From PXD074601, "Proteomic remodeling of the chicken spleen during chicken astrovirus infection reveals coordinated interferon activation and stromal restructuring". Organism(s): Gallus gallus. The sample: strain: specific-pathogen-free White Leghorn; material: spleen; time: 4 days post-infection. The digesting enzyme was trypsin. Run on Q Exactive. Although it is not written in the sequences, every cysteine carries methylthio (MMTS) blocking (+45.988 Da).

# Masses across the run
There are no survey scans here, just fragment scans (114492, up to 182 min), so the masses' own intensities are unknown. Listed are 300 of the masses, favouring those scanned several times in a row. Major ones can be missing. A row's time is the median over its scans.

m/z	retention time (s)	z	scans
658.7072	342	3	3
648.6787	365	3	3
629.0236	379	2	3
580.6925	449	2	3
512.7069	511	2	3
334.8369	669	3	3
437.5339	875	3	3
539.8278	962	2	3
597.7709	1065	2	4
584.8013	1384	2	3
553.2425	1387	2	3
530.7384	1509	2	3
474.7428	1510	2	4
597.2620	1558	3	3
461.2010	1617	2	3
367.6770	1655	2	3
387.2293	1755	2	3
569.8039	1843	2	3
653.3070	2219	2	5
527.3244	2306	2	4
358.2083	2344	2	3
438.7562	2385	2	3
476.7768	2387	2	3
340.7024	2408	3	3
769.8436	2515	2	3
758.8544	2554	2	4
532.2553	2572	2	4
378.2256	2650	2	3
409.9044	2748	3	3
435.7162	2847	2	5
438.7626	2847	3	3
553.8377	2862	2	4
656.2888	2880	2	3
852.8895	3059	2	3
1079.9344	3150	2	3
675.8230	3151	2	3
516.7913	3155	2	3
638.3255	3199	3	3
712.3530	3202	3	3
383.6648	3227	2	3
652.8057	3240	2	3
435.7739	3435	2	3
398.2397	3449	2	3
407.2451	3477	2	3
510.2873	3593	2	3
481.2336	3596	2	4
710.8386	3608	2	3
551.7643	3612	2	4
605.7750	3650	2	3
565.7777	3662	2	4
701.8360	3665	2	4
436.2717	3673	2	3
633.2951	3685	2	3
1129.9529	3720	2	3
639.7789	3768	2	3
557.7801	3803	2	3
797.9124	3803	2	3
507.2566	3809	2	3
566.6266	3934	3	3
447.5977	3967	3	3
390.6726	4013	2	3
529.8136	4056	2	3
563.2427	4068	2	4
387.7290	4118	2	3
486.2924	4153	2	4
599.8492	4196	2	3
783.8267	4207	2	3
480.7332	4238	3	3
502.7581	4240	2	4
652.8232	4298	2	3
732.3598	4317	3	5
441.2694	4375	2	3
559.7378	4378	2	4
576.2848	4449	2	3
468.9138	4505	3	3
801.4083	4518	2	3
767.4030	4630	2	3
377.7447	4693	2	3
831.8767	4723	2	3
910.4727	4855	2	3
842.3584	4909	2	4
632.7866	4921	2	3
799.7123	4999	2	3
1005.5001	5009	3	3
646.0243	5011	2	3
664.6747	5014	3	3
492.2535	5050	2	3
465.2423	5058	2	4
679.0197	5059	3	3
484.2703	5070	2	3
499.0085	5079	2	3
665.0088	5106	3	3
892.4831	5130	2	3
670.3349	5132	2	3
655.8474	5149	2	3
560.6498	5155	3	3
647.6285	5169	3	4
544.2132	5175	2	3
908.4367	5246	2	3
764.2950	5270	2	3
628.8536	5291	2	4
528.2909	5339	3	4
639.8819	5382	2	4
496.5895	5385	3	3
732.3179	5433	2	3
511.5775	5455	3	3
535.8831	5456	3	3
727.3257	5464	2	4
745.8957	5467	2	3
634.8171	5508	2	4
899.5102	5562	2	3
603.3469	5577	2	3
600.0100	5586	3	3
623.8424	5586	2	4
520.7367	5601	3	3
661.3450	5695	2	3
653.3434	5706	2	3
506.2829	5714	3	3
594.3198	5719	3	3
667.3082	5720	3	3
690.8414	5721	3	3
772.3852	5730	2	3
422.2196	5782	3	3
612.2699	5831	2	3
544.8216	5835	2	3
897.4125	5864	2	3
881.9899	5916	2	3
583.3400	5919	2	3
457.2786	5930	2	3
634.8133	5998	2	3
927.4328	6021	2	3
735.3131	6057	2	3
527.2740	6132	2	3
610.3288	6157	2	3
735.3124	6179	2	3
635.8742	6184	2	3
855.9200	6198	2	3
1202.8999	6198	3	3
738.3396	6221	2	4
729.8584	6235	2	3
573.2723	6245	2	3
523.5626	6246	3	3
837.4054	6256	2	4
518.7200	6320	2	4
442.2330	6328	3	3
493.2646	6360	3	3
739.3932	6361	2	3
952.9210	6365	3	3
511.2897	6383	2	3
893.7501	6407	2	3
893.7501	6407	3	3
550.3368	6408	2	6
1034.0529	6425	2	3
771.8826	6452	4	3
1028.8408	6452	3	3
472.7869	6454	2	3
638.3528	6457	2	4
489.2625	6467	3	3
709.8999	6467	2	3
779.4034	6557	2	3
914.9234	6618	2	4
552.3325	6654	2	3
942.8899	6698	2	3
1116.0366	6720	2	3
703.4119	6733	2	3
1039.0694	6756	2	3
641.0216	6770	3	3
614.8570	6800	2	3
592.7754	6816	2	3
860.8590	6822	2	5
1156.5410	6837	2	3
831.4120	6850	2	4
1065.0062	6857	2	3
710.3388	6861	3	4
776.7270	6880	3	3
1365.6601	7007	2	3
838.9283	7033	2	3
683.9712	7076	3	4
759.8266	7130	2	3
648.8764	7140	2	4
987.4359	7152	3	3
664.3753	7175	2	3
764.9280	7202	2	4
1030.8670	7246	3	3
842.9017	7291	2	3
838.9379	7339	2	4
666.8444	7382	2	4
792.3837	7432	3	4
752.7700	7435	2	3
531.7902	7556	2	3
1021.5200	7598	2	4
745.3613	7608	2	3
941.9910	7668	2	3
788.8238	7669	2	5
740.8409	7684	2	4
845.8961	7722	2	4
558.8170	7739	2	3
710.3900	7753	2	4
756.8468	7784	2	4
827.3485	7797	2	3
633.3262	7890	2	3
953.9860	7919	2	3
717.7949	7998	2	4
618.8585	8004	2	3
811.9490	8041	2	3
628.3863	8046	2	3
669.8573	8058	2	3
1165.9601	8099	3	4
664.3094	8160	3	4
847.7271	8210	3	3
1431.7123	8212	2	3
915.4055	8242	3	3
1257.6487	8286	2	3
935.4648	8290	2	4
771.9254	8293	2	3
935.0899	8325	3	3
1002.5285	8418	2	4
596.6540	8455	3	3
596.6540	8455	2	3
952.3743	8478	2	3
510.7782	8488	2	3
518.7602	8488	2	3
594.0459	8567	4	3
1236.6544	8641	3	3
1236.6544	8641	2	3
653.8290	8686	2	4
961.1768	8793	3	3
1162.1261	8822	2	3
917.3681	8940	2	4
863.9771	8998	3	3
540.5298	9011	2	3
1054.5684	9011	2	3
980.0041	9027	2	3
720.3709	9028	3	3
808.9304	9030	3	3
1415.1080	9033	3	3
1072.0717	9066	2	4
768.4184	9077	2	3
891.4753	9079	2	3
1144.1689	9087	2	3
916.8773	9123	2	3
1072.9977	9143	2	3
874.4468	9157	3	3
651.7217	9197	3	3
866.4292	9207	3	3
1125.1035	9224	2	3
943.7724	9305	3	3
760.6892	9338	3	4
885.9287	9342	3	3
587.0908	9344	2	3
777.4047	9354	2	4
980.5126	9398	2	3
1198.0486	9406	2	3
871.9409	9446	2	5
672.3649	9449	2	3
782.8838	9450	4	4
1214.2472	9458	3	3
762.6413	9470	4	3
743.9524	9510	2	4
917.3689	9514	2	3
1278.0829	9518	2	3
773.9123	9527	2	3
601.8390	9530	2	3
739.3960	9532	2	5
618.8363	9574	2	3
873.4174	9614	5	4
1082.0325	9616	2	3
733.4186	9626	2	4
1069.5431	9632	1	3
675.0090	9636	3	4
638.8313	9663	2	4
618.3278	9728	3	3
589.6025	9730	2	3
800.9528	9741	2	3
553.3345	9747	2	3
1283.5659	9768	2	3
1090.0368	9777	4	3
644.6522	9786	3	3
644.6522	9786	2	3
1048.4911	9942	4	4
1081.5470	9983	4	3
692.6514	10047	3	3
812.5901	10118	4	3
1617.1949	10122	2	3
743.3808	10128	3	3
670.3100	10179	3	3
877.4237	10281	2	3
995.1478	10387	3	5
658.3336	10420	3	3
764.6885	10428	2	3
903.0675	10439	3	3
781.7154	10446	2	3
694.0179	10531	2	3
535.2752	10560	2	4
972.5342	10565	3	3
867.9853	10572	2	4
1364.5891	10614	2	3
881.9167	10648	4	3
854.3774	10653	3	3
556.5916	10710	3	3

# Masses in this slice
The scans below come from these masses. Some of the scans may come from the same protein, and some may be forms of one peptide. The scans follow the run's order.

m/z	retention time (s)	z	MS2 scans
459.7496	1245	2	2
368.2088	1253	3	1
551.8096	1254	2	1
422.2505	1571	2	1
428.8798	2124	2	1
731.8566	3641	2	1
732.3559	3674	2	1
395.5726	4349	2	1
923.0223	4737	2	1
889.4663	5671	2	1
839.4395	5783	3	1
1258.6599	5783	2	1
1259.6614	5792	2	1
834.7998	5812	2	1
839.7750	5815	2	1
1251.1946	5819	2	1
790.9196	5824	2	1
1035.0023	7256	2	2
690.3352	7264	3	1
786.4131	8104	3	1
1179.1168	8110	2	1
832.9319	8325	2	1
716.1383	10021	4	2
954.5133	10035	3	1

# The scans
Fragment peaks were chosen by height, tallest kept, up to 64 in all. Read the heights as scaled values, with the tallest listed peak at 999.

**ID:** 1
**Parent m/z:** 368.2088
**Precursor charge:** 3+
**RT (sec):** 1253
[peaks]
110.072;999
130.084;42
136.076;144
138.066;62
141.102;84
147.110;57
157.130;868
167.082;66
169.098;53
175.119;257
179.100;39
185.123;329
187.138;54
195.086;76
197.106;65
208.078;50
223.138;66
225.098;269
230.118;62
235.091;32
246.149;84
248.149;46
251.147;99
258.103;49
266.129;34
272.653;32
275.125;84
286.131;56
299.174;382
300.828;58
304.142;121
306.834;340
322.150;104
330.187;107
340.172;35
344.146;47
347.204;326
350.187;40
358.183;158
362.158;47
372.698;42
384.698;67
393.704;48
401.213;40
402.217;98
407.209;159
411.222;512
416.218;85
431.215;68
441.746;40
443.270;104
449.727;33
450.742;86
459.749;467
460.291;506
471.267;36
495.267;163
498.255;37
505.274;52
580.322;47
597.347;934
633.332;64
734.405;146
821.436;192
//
Assigned peaks:
ion	m/z
y1 +R	175.12
y3 +TA	347.20
y4 +L	460.29
y5 +H	597.35
y5^2	299.17
y6 +H	734.41
y7 +S	821.44
y7^2	411.22
y8^2 +P	459.75
y8^3	306.83
y9^2 +A	495.27
y5-NH3	580.32
y7-H2O^2	402.22
y8-H2O^2	450.74
internal AP-CO	141.10
internal AP	169.10
internal SH	225.10
internal HH	275.13
internal PSH-H2O	304.14
internal PSH	322.15
internal SHH-H2O	344.15
internal SHH	362.16
H immonium	110.07
Putative peptide: LAPSHHLTAR
Certainty: very strong

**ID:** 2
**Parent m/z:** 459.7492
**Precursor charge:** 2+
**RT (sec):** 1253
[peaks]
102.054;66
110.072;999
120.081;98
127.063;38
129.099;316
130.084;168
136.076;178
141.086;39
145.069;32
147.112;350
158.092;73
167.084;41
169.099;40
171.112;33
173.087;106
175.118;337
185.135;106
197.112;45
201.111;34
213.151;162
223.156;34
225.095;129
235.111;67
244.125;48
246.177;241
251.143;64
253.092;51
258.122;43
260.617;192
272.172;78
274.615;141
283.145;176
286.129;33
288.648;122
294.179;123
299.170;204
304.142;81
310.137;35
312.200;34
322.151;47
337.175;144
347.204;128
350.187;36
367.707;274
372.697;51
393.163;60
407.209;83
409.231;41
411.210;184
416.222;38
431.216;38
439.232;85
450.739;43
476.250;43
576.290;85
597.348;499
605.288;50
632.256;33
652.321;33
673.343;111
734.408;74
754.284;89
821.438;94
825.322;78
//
Compared with scan 1, this peptide measures about 184.12 Da lighter. Recurring here: that scan's y1, y3, y5, y6 and y7.
Assigned peaks:
ion	m/z
y1 +R	175.12
y3 +TA	347.20
y5 +HL	597.35
y6 +H	734.41
y6^2	367.71
y7 +S	821.44
b3 +PSH	322.15
b6 +HLT	673.34
b6^2	337.18
b7^2 +A	372.70
y1-NH3	158.09
b2-H2O	167.08
b3-H2O	304.14
parent-H2O^2	450.74
H immonium	110.07
Putative peptide: PSHHLTAR
Certainty: very strong

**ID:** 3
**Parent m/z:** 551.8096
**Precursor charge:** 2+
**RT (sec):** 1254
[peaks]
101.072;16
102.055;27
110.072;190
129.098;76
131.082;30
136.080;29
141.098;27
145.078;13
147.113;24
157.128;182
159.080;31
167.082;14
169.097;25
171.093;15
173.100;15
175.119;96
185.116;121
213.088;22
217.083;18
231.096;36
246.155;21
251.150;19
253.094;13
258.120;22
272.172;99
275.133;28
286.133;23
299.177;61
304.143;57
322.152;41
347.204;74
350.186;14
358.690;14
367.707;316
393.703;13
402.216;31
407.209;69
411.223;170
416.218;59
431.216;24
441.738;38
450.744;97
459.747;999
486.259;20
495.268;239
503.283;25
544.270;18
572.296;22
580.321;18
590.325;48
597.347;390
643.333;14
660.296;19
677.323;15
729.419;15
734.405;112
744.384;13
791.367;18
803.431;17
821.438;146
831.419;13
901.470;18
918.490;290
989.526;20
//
Same neutral mass as scan 1, in a different charge state and at about the same time. Shared peaks include that scan's y3, y5, y5^2, y6, y7, y7^2, y8^2 and y9^2.
Assigned peaks:
ion	m/z
y1 +R	175.12
y2 +A	246.16
y3 +T	347.20
y5 +HL	597.35
y5^2	299.18
y6 +H	734.41
y6^2	367.71
y7 +S	821.44
y7^2	411.22
y8 +P	918.49
y8^2	459.75
y9 +A	989.53
y9^2	495.27
b6	643.33
y5-NH3	580.32
y7-H2O	803.43
y7-H2O^2	402.22
y8-NH3	901.47
y8-H2O^2	450.74
y9-H2O^2	486.26
internal AP	169.10
internal HL	251.15
internal PSH-H2O	304.14
internal PSH	322.15
internal PSHHL	572.30
H immonium	110.07
Putative peptide: LAPSHHLTAR
Certainty: very strong

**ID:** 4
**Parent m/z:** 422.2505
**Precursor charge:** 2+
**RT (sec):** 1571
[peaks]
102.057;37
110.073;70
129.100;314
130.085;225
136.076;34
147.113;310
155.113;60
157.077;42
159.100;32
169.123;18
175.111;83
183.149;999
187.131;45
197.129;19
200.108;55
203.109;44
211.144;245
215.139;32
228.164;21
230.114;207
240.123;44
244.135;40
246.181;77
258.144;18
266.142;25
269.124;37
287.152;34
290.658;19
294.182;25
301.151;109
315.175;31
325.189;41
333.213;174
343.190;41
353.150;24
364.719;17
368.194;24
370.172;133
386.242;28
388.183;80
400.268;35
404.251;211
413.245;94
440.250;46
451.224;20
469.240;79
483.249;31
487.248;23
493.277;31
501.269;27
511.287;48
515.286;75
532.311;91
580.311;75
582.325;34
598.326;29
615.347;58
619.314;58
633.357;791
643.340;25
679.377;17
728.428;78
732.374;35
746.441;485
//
Assigned peaks:
ion	m/z
y1 +K	147.11
y2 +V	246.18
y3 +S	333.21
y4 +A	404.25
y5 +Q	532.31
y6 +T	633.36
y7 +L	746.44
b2 +PL	211.14
b4 +TQ	440.25
b5 +A	511.29
b6 +S	598.33
y1-NH3	130.09
y4-H2O	386.24
y5-NH3	515.29
y5-NH3^2	258.14
y6-H2O	615.35
y7-H2O	728.43
y7-H2O^2	364.72
b3-H2O	294.18
b5-H2O	493.28
b6-H2O	580.31
b7-H2O	679.38
a2	183.15
parent-H2O^2	413.25
internal LT-H2O	197.13
internal LT	215.14
internal TQ	230.11
internal TQA	301.15
internal TQAS	388.18
Putative peptide: PLTQASVK
Certainty: very strong

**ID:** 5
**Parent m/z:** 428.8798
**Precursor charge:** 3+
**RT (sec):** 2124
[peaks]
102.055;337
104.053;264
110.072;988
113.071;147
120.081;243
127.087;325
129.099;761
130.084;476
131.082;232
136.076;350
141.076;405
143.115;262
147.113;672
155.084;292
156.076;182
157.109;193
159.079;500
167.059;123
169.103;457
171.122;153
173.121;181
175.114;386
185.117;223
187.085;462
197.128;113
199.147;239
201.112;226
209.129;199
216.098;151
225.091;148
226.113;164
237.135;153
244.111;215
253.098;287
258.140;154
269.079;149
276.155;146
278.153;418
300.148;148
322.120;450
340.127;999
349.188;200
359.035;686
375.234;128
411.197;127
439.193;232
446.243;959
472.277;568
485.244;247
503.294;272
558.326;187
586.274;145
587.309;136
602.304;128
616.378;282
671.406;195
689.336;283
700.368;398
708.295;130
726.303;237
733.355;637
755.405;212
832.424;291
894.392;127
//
Assigned peaks:
ion	m/z
y1 +K	147.11
y2 +M	278.15
y3 +A	349.19
y4 +P	446.24
y7 +GTE	733.36
y8 +V	832.42
y9^2 +H	485.24
y11^2 +SD	586.27
b8-H2O^2	411.20
internal SDH	340.13
internal SDHV	439.19
E immonium	102.06
M immonium	104.05
H immonium	110.07
Putative peptide: LSDHVGTEPAMK
Certainty: very strong

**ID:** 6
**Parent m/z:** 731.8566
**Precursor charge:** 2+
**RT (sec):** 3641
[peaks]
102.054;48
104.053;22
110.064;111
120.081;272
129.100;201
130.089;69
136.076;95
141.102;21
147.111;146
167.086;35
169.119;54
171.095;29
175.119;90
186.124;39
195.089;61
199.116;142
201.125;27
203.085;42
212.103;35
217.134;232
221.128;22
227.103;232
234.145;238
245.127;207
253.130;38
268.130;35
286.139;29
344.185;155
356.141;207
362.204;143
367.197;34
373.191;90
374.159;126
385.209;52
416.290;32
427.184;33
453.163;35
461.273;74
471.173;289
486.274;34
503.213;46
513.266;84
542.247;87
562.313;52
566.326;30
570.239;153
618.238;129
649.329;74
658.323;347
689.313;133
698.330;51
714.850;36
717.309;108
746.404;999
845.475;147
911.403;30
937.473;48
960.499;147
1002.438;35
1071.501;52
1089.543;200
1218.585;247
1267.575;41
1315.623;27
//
Assigned peaks:
ion	m/z
y1 +K	147.11
y2 +S	234.15
y3 +Q	362.20
y4 +V	461.27
y5 +T	562.31
y7 +PS	746.40
y8 +V	845.48
y9 +D	960.50
y10 +E	1089.54
y11 +E	1218.59
y12 +P	1315.62
y12^2	658.32
b2 +FP	245.13
b4 +EE	503.21
b5 +D	618.24
b6 +V	717.31
b9 +PST	1002.44
a2	217.13
a6	689.31
internal TV	201.13
internal PE	227.10
internal PST-H2O	268.13
internal PST	286.14
internal VPST	385.21
internal PEED	471.17
internal PSTVQ	513.27
internal PEEDV	570.24
E immonium	102.05
F immonium	120.08
Putative peptide: FPEEDVPSTVQSK
Certainty: very strong

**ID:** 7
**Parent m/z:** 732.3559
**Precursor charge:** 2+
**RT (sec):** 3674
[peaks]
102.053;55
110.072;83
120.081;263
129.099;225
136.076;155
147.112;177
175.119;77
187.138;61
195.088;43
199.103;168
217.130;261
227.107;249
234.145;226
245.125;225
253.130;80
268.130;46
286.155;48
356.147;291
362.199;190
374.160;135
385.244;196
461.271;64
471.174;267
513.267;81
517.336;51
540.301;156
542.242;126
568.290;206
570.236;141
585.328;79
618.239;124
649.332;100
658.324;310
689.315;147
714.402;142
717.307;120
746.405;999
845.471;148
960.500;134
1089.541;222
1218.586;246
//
Assigned peaks:
ion	m/z
y1 +K	147.11
y2 +S	234.15
y3 +Q	362.20
y4 +V	461.27
y7 +PST	746.41
y8 +V	845.47
y9 +D	960.50
y10 +E	1089.54
y11 +E	1218.59
y12^2 +P	658.32
b2 +FP	245.13
b5 +EED	618.24
b6 +V	717.31
a2	217.13
a6	689.32
internal PEE	356.15
internal PEED	471.17
internal PSTVQ	513.27
internal PEEDV	570.24
E immonium	102.05
F immonium	120.08
Putative peptide: FPEEDVPSTVQSK selected as M+1
Certainty: very strong

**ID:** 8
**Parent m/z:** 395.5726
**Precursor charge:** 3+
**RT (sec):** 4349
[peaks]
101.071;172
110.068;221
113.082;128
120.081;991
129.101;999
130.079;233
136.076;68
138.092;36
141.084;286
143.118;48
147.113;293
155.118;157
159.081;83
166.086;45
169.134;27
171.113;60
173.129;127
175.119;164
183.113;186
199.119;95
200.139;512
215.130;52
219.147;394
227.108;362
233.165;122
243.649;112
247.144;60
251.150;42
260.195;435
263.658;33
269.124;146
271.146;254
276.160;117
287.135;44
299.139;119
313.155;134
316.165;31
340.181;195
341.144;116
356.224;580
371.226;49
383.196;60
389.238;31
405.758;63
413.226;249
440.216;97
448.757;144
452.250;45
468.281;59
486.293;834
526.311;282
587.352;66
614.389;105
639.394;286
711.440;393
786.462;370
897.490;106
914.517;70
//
Assigned peaks:
ion	m/z
y1 +K	147.11
y2 +I	260.20
y3 +E	389.24
y4 +P	486.29
y4^2	243.65
y5 +K	614.39
y6 +P	711.44
y6^2	356.22
y7^2 +V	405.76
y1-H2O	129.10
y3-H2O	371.23
y4-H2O	468.28
a2	200.14
internal PKPE	452.25
F immonium	120.08
Putative peptide: NLFVPKPEIK
Certainty: very strong
Further peaks fit a co-eluting peptide: IGTQFLLHTR (3+), giving b2 171.11, y1 175.12, y3 413.23, y4 526.31, y5 639.39, y6 786.46, y7 914.52

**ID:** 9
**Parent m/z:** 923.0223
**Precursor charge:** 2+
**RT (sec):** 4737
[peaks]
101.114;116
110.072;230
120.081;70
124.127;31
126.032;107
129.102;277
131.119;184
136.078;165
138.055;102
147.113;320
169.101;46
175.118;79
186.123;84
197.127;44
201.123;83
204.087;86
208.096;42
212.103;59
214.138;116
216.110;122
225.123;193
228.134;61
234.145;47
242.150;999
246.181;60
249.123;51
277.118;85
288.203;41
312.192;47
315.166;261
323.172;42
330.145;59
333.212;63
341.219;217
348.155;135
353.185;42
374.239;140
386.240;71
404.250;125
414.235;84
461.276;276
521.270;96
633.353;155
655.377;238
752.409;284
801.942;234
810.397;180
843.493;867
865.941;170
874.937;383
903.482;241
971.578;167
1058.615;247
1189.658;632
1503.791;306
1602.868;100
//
Assigned peaks:
ion	m/z
y1 +K	147.11
y2 +V	246.18
y3 +S	333.21
y4 +A	404.25
y6 +TQ	633.35
y8 +PL	843.49
y9 +K	971.58
y10 +S	1058.62
y11 +M	1189.66
y14 +TNV	1503.79
y14^2	752.41
y15 +V	1602.87
y15^2	801.94
b2 +LQ	242.15
b3 +V	341.22
b6 +TNV	655.38
y1-H2O	129.10
y4-H2O	386.24
b2-NH3	225.12
internal VT	201.12
internal QV	228.13
internal PLT	312.19
internal VTN	315.17
internal VTNV	414.24
Putative peptide: LQVTNVMSKPLTQASVK selected as M+1
Certainty: very strong

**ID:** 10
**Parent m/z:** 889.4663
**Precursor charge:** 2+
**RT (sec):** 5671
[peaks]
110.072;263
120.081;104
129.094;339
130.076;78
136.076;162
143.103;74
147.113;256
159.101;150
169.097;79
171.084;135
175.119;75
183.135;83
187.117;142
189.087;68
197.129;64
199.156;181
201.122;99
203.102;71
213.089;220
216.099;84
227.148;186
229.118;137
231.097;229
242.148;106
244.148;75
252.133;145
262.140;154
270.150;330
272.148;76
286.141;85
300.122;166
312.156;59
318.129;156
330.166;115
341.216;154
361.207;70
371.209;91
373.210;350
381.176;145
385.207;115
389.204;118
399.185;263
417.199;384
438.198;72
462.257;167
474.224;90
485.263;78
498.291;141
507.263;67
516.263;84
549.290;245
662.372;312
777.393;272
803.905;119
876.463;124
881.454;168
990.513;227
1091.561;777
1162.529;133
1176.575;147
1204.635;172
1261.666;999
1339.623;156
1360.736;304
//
Assigned peaks:
ion	m/z
y1 +K	147.11
y2 +D	262.14
y3 +V	361.21
y4 +T	462.26
y5 +S	549.29
y6 +L	662.37
y7 +D	777.39
y8 +V	876.46
y9 +N	990.51
y10 +T	1091.56
y11 +I	1204.64
y12 +G	1261.67
y13 +V	1360.74
b4	417.20
b5 +V	516.26
b2-H2O	169.10
b3-H2O	270.15
b4-H2O	399.19
a4	389.20
internal ST	189.09
internal LS	201.12
internal TE-CO	203.10
internal TE-H2O	213.09
internal TN	216.10
internal EV	229.12
internal TE	231.10
internal EVG	286.14
internal STE-H2O	300.12
internal TEV-H2O	312.16
internal STE	318.13
internal TEV	330.17
Putative peptide: VSTEVGITNVDLSTVDK selected as M+1
Certainty: very strong

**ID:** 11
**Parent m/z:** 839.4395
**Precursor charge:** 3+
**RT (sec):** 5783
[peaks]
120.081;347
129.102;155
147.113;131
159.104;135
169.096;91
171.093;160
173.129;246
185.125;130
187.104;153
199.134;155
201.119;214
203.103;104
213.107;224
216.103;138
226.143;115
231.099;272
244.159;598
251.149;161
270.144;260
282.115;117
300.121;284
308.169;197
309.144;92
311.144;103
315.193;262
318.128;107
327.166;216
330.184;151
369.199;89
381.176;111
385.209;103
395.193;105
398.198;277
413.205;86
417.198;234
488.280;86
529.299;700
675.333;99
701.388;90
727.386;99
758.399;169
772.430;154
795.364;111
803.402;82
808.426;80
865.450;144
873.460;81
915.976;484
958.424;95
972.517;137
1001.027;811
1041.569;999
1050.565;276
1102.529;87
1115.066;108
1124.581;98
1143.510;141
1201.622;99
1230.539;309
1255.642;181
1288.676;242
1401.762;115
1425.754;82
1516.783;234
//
Assigned peaks:
ion	m/z
y1 +K	147.11
y7	758.40
y12	1288.68
y13 +L	1401.76
y13^2	701.39
y14 +D	1516.78
y15^2 +V	808.43
y16^2 +N	865.45
y17^2 +T	915.98
y18^2 +I	972.52
y19^2 +G	1001.03
y20^2 +V	1050.57
b4	417.20
y1-H2O	129.10
y20-H2O^2	1041.57
b2-H2O	169.10
b3-H2O	270.14
internal STE-H2O	300.12
internal STE	318.13
Putative peptide: VSTEVGITNVDLSTVDKDQSIAPK
Certainty: very strong

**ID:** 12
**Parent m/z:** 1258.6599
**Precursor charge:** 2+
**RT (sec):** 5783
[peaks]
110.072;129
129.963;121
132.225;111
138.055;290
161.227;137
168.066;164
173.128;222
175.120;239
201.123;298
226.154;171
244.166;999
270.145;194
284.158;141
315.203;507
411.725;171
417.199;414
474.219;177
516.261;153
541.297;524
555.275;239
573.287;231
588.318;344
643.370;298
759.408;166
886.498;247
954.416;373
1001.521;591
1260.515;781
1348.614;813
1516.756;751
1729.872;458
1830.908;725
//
Assigned peaks:
ion	m/z
y2 +PK	244.17
y3 +A	315.20
y6 +QSI	643.37
y8 +KD	886.50
y9 +D	1001.52
y14	1516.76
y16 +NV	1729.87
y17 +T	1830.91
b4	417.20
b5 +V	516.26
b6 +G	573.29
y2-H2O	226.15
b3-H2O	270.15
b6-H2O	555.28
internal LS-CO	173.13
internal LS	201.12
Putative peptide: VSTEVGITNVDLSTVDKDQSIAPK
Certainty: strong

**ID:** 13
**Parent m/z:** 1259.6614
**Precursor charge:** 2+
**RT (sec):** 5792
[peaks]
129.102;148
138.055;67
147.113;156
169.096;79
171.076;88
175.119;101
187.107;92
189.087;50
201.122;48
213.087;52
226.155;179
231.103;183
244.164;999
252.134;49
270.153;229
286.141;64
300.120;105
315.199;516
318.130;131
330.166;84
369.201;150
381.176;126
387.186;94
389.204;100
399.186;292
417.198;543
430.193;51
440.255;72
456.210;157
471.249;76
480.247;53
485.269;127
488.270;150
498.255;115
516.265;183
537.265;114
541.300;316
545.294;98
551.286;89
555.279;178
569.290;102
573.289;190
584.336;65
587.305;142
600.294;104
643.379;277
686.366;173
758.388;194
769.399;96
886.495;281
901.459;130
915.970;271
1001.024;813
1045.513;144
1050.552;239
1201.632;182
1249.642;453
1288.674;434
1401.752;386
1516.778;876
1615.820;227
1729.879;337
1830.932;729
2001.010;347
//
Assigned peaks:
ion	m/z
y1 +K	147.11
y2 +P	244.16
y3 +A	315.20
y6 +QSI	643.38
y8 +KD	886.50
y11 +TVD	1201.63
y12 +S	1288.67
y13 +L	1401.75
y14 +D	1516.78
y16 +NV	1729.88
y17 +T	1830.93
y17^2	915.97
y19 +GI	2001.01
y19^2	1001.02
y20^2 +V	1050.55
b2 +VS	187.11
b4 +TE	417.20
b5 +V	516.27
b6 +G	573.29
b7 +I	686.37
b9 +TN	901.46
y1-H2O	129.10
y2-H2O	226.16
b2-H2O	169.10
b4-H2O	399.19
b5-H2O	498.26
b6-H2O	555.28
b8-H2O	769.40
a4	389.20
a5	488.27
a6	545.29
parent-H2O^2	1249.64
internal ST-H2O	171.08
internal ST	189.09
internal LS	201.12
internal STE-H2O	300.12
internal STE	318.13
internal TEV	330.17
internal TEVG	387.19
internal TNVD	430.19
Putative peptide: VSTEVGITNVDLSTVDKDQSIAPK selected as M+2
Certainty: very strong

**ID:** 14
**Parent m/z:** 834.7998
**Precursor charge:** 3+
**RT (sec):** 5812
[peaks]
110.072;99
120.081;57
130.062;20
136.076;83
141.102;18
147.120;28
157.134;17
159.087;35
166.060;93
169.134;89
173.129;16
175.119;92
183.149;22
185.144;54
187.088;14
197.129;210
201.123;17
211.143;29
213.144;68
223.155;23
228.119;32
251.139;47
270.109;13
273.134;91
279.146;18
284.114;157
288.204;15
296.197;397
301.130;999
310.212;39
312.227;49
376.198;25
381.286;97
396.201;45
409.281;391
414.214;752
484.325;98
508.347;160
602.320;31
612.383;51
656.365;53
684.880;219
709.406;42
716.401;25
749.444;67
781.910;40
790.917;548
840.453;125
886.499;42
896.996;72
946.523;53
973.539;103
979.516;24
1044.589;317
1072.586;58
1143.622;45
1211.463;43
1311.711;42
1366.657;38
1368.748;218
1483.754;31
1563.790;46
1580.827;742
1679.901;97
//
Assigned peaks:
ion	m/z
y1 +R	175.12
y2 +L	288.20
y4 +PV	484.33
y5 +Q	612.38
y6 +H	749.44
y7 +H	886.50
y8 +S	973.54
y9 +V	1072.59
y12 +PAA	1311.71
y12^2	656.37
y13 +G	1368.75
y13^2	684.88
y15 +PD	1580.83
y15^2	790.92
y16 +V	1679.90
y16^2	840.45
y17^2 +I	897.00
y18^2 +V	946.52
y20^2 +PV	1044.59
b2 +YH	301.13
b3 +L	414.21
b6 +PVV	709.41
y15-NH3	1563.79
y15-H2O^2	781.91
b3-H2O	396.20
a2	273.13
internal PV-CO	169.13
internal LP-CO	183.15
internal PV	197.13
internal LP	211.14
internal PDG	270.11
internal PVV	296.20
internal LPV	310.21
internal VVI	312.23
internal LPVV	409.28
internal PVVIV	508.35
H immonium	110.07
Y immonium	136.08
Putative peptide: YHLPVVIVPDGPAAVSHHQPVLR selected as M+1
Certainty: very strong

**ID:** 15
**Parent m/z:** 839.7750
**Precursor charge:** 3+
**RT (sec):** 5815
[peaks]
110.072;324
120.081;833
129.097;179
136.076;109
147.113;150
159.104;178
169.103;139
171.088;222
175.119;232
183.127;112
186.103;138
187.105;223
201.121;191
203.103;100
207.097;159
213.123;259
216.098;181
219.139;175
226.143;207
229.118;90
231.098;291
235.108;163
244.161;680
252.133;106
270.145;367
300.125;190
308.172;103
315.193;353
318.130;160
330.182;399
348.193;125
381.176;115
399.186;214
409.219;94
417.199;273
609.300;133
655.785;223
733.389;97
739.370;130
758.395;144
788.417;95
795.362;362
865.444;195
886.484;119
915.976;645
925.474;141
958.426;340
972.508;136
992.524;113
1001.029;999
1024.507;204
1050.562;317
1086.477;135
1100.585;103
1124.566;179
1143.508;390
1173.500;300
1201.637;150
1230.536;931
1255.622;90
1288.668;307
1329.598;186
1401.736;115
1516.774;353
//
Assigned peaks:
ion	m/z
y1 +K	147.11
y2 +P	244.16
y7	758.40
y8 +K	886.48
y10 +VD	1100.59
y11 +T	1201.64
y12 +S	1288.67
y13 +L	1401.74
y14 +D	1516.77
y16^2 +NV	865.44
y17^2 +T	915.98
y18^2 +I	972.51
y19^2 +G	1001.03
y20^2 +V	1050.56
b2 +VS	187.11
b4 +TE	417.20
y19-NH3^2	992.52
b3-H2O	270.15
b4-H2O	399.19
internal STE	318.13
Putative peptide: VSTEVGITNVDLSTVDKDQSIAPK selected as M+1
Certainty: very strong

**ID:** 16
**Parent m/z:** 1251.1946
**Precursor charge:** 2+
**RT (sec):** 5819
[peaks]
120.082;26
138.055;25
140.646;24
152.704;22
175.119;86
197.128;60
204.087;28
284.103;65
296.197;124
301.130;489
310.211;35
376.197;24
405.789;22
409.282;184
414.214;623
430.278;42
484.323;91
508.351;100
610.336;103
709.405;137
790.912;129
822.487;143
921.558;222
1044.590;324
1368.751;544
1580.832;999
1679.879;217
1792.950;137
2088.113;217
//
Assigned peaks:
ion	m/z
y1 +R	175.12
y4 +PVL	484.32
y13	1368.75
y15 +PD	1580.83
y15^2	790.91
y20^2	1044.59
b2 +YH	301.13
b3 +L	414.21
b5 +PV	610.34
b6 +V	709.41
b7 +I	822.49
b8 +V	921.56
internal PV	197.13
internal PVV	296.20
internal LPV	310.21
internal LPVV	409.28
internal PVVIV	508.35
Putative peptide: YHLPVVIVPDGPAAVSHHQPVLR
Certainty: strong

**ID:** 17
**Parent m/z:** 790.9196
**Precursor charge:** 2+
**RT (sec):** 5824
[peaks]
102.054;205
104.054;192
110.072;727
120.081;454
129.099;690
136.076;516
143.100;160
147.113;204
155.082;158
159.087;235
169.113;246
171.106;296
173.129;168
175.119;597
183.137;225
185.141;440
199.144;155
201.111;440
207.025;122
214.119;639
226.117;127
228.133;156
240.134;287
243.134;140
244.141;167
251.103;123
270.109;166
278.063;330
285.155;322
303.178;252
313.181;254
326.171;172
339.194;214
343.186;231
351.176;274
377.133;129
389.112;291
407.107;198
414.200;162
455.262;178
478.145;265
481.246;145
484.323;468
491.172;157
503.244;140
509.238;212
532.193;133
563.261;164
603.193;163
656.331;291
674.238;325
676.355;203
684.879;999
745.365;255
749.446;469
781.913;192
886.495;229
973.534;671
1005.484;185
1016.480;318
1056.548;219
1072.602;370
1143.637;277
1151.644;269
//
Assigned peaks:
ion	m/z
y1 +R	175.12
y4 +PVL	484.32
y6 +HQ	749.45
y7 +H	886.50
y8 +S	973.53
y9 +V	1072.60
y10 +A	1143.64
y13^2 +GPA	684.88
b3 +PDG	270.11
b6 +PAA	509.24
parent-H2O^2	781.91
internal GPA	226.12
internal PAA	240.13
H immonium	110.07
Putative peptide: PDGPAAVSHHQPVLR
Certainty: very strong

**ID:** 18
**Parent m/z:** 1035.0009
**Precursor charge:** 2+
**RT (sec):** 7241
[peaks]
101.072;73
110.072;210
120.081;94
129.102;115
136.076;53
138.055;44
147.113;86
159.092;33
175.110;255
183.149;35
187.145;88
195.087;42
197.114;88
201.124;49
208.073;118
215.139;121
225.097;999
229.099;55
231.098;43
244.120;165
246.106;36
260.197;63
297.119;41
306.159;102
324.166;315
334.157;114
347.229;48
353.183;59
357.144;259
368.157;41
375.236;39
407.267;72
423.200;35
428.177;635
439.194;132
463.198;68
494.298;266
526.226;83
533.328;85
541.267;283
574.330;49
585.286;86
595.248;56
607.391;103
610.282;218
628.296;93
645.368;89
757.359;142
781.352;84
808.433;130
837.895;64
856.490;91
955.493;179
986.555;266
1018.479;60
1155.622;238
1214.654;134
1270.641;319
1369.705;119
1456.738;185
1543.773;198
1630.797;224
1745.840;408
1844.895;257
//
Assigned peaks:
ion	m/z
y3 +SIR	375.24
y5 +AQ	574.33
y6 +A	645.37
y7 +Y	808.43
y8 +F	955.49
y10 +SL	1155.62
y11 +D	1270.64
y12 +V	1369.71
y13 +S	1456.74
y14 +S	1543.77
y15 +S	1630.80
y16 +D	1745.84
y17 +V	1844.90
b2 +SH	225.10
b3 +V	324.17
b4 +D	439.19
b5 +S	526.23
b3-H2O	306.16
b6-H2O	595.25
b8-H2O	781.35
internal SL	201.12
Q immonium	101.07
H immonium	110.07
F immonium	120.08
Y immonium	136.08
Putative peptide: SHVDSSSVDSLFYAAQSIR
Certainty: very strong

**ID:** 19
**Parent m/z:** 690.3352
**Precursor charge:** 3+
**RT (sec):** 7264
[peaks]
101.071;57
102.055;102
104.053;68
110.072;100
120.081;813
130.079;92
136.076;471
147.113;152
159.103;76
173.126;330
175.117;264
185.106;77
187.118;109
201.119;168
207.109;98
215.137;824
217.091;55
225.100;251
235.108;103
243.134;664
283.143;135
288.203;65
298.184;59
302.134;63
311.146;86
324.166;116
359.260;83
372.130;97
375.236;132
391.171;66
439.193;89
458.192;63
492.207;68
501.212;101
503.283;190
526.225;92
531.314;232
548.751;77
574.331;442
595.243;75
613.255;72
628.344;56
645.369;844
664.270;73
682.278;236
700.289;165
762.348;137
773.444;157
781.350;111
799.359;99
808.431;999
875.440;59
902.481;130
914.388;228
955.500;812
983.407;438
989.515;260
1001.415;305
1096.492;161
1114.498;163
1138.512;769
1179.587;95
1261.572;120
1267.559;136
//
Same neutral mass as scan 18, at another charge and at about the same time. The peaks in common include scan 18's b3, b4, b5, y3, y5, y6, y7 and y8.
Assigned peaks:
ion	m/z
y1 +R	175.12
y2 +I	288.20
y3 +S	375.24
y5 +AQ	574.33
y6 +A	645.37
y7 +Y	808.43
y8 +F	955.50
b2 +SH	225.10
b3 +V	324.17
b4 +D	439.19
b5 +S	526.23
b6 +S	613.26
b7 +S	700.29
b8 +V	799.36
b9 +D	914.39
b10 +S	1001.42
b10^2	501.21
b11 +L	1114.50
b12 +F	1261.57
y6-NH3	628.34
b6-H2O	595.24
b7-H2O	682.28
b8-H2O	781.35
b10-H2O	983.41
b10-H2O^2	492.21
b11-H2O	1096.49
b11-H2O^2	548.75
internal YA	235.11
internal VDS	302.13
Q immonium	101.07
H immonium	110.07
F immonium	120.08
Y immonium	136.08
Putative peptide: SHVDSSSVDSLFYAAQSIR
Certainty: very strong

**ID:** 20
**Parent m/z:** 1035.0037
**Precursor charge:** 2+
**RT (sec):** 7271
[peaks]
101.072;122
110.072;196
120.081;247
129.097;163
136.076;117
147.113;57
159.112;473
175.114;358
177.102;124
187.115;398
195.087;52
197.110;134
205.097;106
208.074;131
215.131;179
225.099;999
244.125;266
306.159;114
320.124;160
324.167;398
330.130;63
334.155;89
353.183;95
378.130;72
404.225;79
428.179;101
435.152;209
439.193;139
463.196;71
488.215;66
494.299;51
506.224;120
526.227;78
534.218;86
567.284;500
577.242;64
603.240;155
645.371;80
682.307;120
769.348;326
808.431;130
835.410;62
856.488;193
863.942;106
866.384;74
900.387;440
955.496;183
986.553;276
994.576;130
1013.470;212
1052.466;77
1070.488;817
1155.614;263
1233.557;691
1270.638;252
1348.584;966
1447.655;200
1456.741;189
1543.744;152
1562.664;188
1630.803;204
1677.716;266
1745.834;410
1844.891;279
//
The same precursor as scan 18. Recurring here: scan 18's y7, y8, y10, y11, y13, y15, y16 and y17.
Assigned peaks:
ion	m/z
y6	645.37
y7 +Y	808.43
y8 +F	955.50
y10 +SL	1155.61
y11 +D	1270.64
y13 +SV	1456.74
y15 +SS	1630.80
y16 +D	1745.83
y17 +V	1844.89
b2 +SH	225.10
b3 +V	324.17
b4 +D	439.19
b5 +S	526.23
b3-H2O	306.16
b16-NH3	1677.72
Q immonium	101.07
H immonium	110.07
F immonium	120.08
Y immonium	136.08
Putative peptide: SHVDSSSVDSLFYAAQSIR
Certainty: very strong

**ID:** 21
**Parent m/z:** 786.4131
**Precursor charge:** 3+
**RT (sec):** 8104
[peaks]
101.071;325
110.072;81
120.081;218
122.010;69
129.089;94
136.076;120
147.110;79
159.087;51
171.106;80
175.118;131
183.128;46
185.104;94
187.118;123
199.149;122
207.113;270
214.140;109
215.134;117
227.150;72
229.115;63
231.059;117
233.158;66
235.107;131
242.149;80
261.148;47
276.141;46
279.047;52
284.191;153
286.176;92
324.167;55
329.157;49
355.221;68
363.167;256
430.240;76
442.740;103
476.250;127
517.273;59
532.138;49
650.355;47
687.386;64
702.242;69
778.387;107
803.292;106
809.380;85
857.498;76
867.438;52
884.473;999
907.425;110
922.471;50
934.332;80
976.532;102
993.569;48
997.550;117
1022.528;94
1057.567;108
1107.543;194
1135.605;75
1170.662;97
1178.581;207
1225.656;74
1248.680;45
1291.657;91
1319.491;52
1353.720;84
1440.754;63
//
Assigned peaks:
ion	m/z
y1 +R	175.12
y5	650.36
y7 +PH	884.47
y7^2	442.74
y8 +I	997.55
y10 +DL	1225.66
y12 +GA	1353.72
y13 +S	1440.75
y20^2	1135.61
b2 +SF	235.11
b3 +Q	363.17
b4 +L	476.25
y7-NH3	867.44
a2	207.11
Q immonium	101.07
H immonium	110.07
F immonium	120.08
Putative peptide: SFQLIDVNSGADLIPHQTFVR
Certainty: very strong

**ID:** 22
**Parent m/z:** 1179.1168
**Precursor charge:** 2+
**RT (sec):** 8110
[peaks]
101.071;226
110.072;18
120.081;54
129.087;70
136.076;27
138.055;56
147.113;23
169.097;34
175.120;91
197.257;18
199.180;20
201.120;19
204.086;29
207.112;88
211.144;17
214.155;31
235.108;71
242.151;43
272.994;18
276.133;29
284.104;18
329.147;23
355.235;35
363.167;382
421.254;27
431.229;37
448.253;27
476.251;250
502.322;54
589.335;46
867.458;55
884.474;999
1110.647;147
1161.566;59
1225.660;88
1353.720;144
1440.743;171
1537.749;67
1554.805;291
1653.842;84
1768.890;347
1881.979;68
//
Same neutral mass as scan 21, at another charge and at about the same time. Recurring here: that scan's b2, b3, b4, y1, y7, y10, y12 and y13.
Assigned peaks:
ion	m/z
y1 +R	175.12
y3 +FV	421.25
y7	884.47
y9 +LI	1110.65
y10 +D	1225.66
y12 +GA	1353.72
y13 +S	1440.74
y14 +N	1554.81
y15 +V	1653.84
y16 +D	1768.89
y17 +I	1881.98
b2 +SF	235.11
b3 +Q	363.17
b4 +L	476.25
b5 +I	589.34
y7-NH3	867.46
y14-NH3	1537.75
a2	207.11
a4	448.25
internal IP	211.14
internal QL-CO	214.16
internal QL	242.15
internal FQ	276.13
internal DVN	329.15
internal QLI	355.24
Q immonium	101.07
H immonium	110.07
F immonium	120.08
Putative peptide: SFQLIDVNSGADLIPHQTFVR
Certainty: very strong

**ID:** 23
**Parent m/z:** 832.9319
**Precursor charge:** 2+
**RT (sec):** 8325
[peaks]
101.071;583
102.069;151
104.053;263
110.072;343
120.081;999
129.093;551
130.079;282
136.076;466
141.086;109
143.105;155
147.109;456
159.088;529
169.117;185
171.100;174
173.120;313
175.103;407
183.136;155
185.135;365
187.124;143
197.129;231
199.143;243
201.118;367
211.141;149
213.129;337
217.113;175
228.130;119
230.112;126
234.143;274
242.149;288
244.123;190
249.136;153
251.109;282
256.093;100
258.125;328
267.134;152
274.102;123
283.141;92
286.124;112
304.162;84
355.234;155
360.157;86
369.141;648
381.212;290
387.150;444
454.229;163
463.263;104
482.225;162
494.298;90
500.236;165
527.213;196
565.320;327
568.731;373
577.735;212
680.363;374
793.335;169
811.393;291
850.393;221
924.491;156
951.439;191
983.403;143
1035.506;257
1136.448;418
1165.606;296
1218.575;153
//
Assigned peaks:
ion	m/z
y2 +SK	234.14
y3 +F	381.21
y4 +I	494.30
y6 +N(deam)A	680.36
y7 +M	811.39
y8 +L	924.49
y10 +IQ	1165.61
b3 +EEQ	387.15
b4 +I	500.24
y8-NH3^2	454.23
y9-NH3	1035.51
b3-H2O	369.14
b4-H2O	482.23
internal QII	355.23
internal LMN(deam)	360.16
Q immonium	101.07
M immonium	104.05
F immonium	120.08
Putative peptide: EEQIIQLMN(deam)AIFSK
Certainty: strong

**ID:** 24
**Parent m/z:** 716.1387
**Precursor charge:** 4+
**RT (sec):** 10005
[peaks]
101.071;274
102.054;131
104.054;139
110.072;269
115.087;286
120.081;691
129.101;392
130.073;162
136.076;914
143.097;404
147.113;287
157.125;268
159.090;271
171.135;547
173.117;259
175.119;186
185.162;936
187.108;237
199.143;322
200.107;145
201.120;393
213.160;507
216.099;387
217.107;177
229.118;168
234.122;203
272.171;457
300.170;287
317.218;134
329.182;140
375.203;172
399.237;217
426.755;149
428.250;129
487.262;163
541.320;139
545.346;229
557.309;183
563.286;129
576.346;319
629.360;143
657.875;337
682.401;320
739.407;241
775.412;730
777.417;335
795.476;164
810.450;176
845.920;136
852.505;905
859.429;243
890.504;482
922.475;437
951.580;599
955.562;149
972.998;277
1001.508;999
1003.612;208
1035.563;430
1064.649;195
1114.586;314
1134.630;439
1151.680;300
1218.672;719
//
Assigned peaks:
ion	m/z
y1 +R	175.12
y3^2 +GL	173.12
y5 +SL	545.35
y6 +H	682.40
y7 +L	795.48
y8 +G	852.51
y8^2	426.76
y9 +V	951.58
y10 +I	1064.65
y11 +S	1151.68
y11^2	576.35
y12^2 +Y	657.88
y13^2 +Y	739.41
y15^2 +AA	810.45
b5	541.32
b9	1001.51
b10 +L	1114.59
a2	115.09
internal LER	399.24
Q immonium	101.07
E immonium	102.05
H immonium	110.07
F immonium	120.08
Y immonium	136.08
Putative peptide: AALERPFTDLQAAYYSIVGLHSLGLR
Certainty: very strong

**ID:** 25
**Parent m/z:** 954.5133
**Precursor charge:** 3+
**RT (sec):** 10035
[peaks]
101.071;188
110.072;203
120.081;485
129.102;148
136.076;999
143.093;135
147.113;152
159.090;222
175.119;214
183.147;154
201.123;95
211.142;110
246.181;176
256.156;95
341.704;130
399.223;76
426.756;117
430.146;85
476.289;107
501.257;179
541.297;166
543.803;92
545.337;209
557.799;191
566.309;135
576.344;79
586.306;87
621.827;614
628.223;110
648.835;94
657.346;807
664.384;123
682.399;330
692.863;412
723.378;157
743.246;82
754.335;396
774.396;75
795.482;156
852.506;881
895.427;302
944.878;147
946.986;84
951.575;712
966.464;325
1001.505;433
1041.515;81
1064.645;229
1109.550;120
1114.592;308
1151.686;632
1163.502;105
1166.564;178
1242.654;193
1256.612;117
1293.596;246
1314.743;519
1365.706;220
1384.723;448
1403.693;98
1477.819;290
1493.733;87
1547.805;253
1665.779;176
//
The same neutral mass as scan 24, in a different charge state. Shared peaks include that scan's y6, y7, y8, y8^2, y9, y10, y11 and y11^2.
Assigned peaks:
ion	m/z
y1 +R	175.12
y5	545.34
y6 +H	682.40
y6^2	341.70
y7 +L	795.48
y8 +G	852.51
y8^2	426.76
y9 +V	951.58
y9^2	476.29
y10 +I	1064.65
y11 +S	1151.69
y11^2	576.34
y12 +Y	1314.74
y13 +Y	1477.82
b9	1001.51
b9^2	501.26
b10 +L	1114.59
b10^2	557.80
b11 +Q	1242.65
b11^2	621.83
b12^2 +A	657.35
b13 +A	1384.72
b13^2	692.86
b14^2 +Y	774.40
y6-H2O	664.38
b12-NH3^2	648.84
b17-H2O^2	946.99
internal SI	201.12
Q immonium	101.07
H immonium	110.07
F immonium	120.08
Y immonium	136.08
Putative peptide: AALERPFTDLQAAYYSIVGLHSLGLR
Certainty: very strong

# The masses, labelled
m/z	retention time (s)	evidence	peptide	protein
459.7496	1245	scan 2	PSHHLTAR	RPN2
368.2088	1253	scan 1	LAPSHHLTAR	RPN2
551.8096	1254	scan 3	LAPSHHLTAR	RPN2
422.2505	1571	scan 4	PLTQASVK	RPN2
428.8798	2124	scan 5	LSDHVGTEPAMK	RPN2
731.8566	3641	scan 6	FPEEDVPSTVQSK	RPN2
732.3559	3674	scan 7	FPEEDVPSTVQSK selected as M+1	RPN2
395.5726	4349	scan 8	NLFVPKPEIK	RPN2
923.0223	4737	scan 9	LQVTNVMSKPLTQASVK selected as M+1	RPN2
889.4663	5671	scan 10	VSTEVGITNVDLSTVDK selected as M+1	RPN2
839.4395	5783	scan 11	VSTEVGITNVDLSTVDKDQSIAPK	RPN2
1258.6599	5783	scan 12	VSTEVGITNVDLSTVDKDQSIAPK	RPN2
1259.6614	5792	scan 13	VSTEVGITNVDLSTVDKDQSIAPK selected as M+2	RPN2
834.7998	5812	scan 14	YHLPVVIVPDGPAAVSHHQPVLR selected as M+1	RPN2
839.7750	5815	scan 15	VSTEVGITNVDLSTVDKDQSIAPK selected as M+1	RPN2
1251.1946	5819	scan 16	YHLPVVIVPDGPAAVSHHQPVLR	RPN2
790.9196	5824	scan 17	PDGPAAVSHHQPVLR	RPN2
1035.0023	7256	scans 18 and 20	SHVDSSSVDSLFYAAQSIR	RPN2
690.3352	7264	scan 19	SHVDSSSVDSLFYAAQSIR	RPN2
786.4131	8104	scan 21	SFQLIDVNSGADLIPHQTFVR	RPN2
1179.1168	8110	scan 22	SFQLIDVNSGADLIPHQTFVR	RPN2
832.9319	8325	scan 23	EEQIIQLMN(deam)AIFSK	RPN2
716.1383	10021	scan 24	AALERPFTDLQAAYYSIVGLHSLGLR	RPN2
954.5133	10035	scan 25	AALERPFTDLQAAYYSIVGLHSLGLR	RPN2

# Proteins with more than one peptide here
- Scans 1, 2, 3, 4, 5, 6, 7, 8, 9, 10, 11, 12, 13, 14, 15, 16, 17, 18, 19, 20, 21, 22, 23, 24 and 25: 15 peptides of Dolichyl-diphosphooligosaccharide--protein glycosyltransferase subunit 2 (RPN2, A0A8V0ZNL3). These scans cover residues 69-78, 85-110, 123-141, 264-289, 313-352, 415-438, 463-483 and 551-573 of its 690 residues.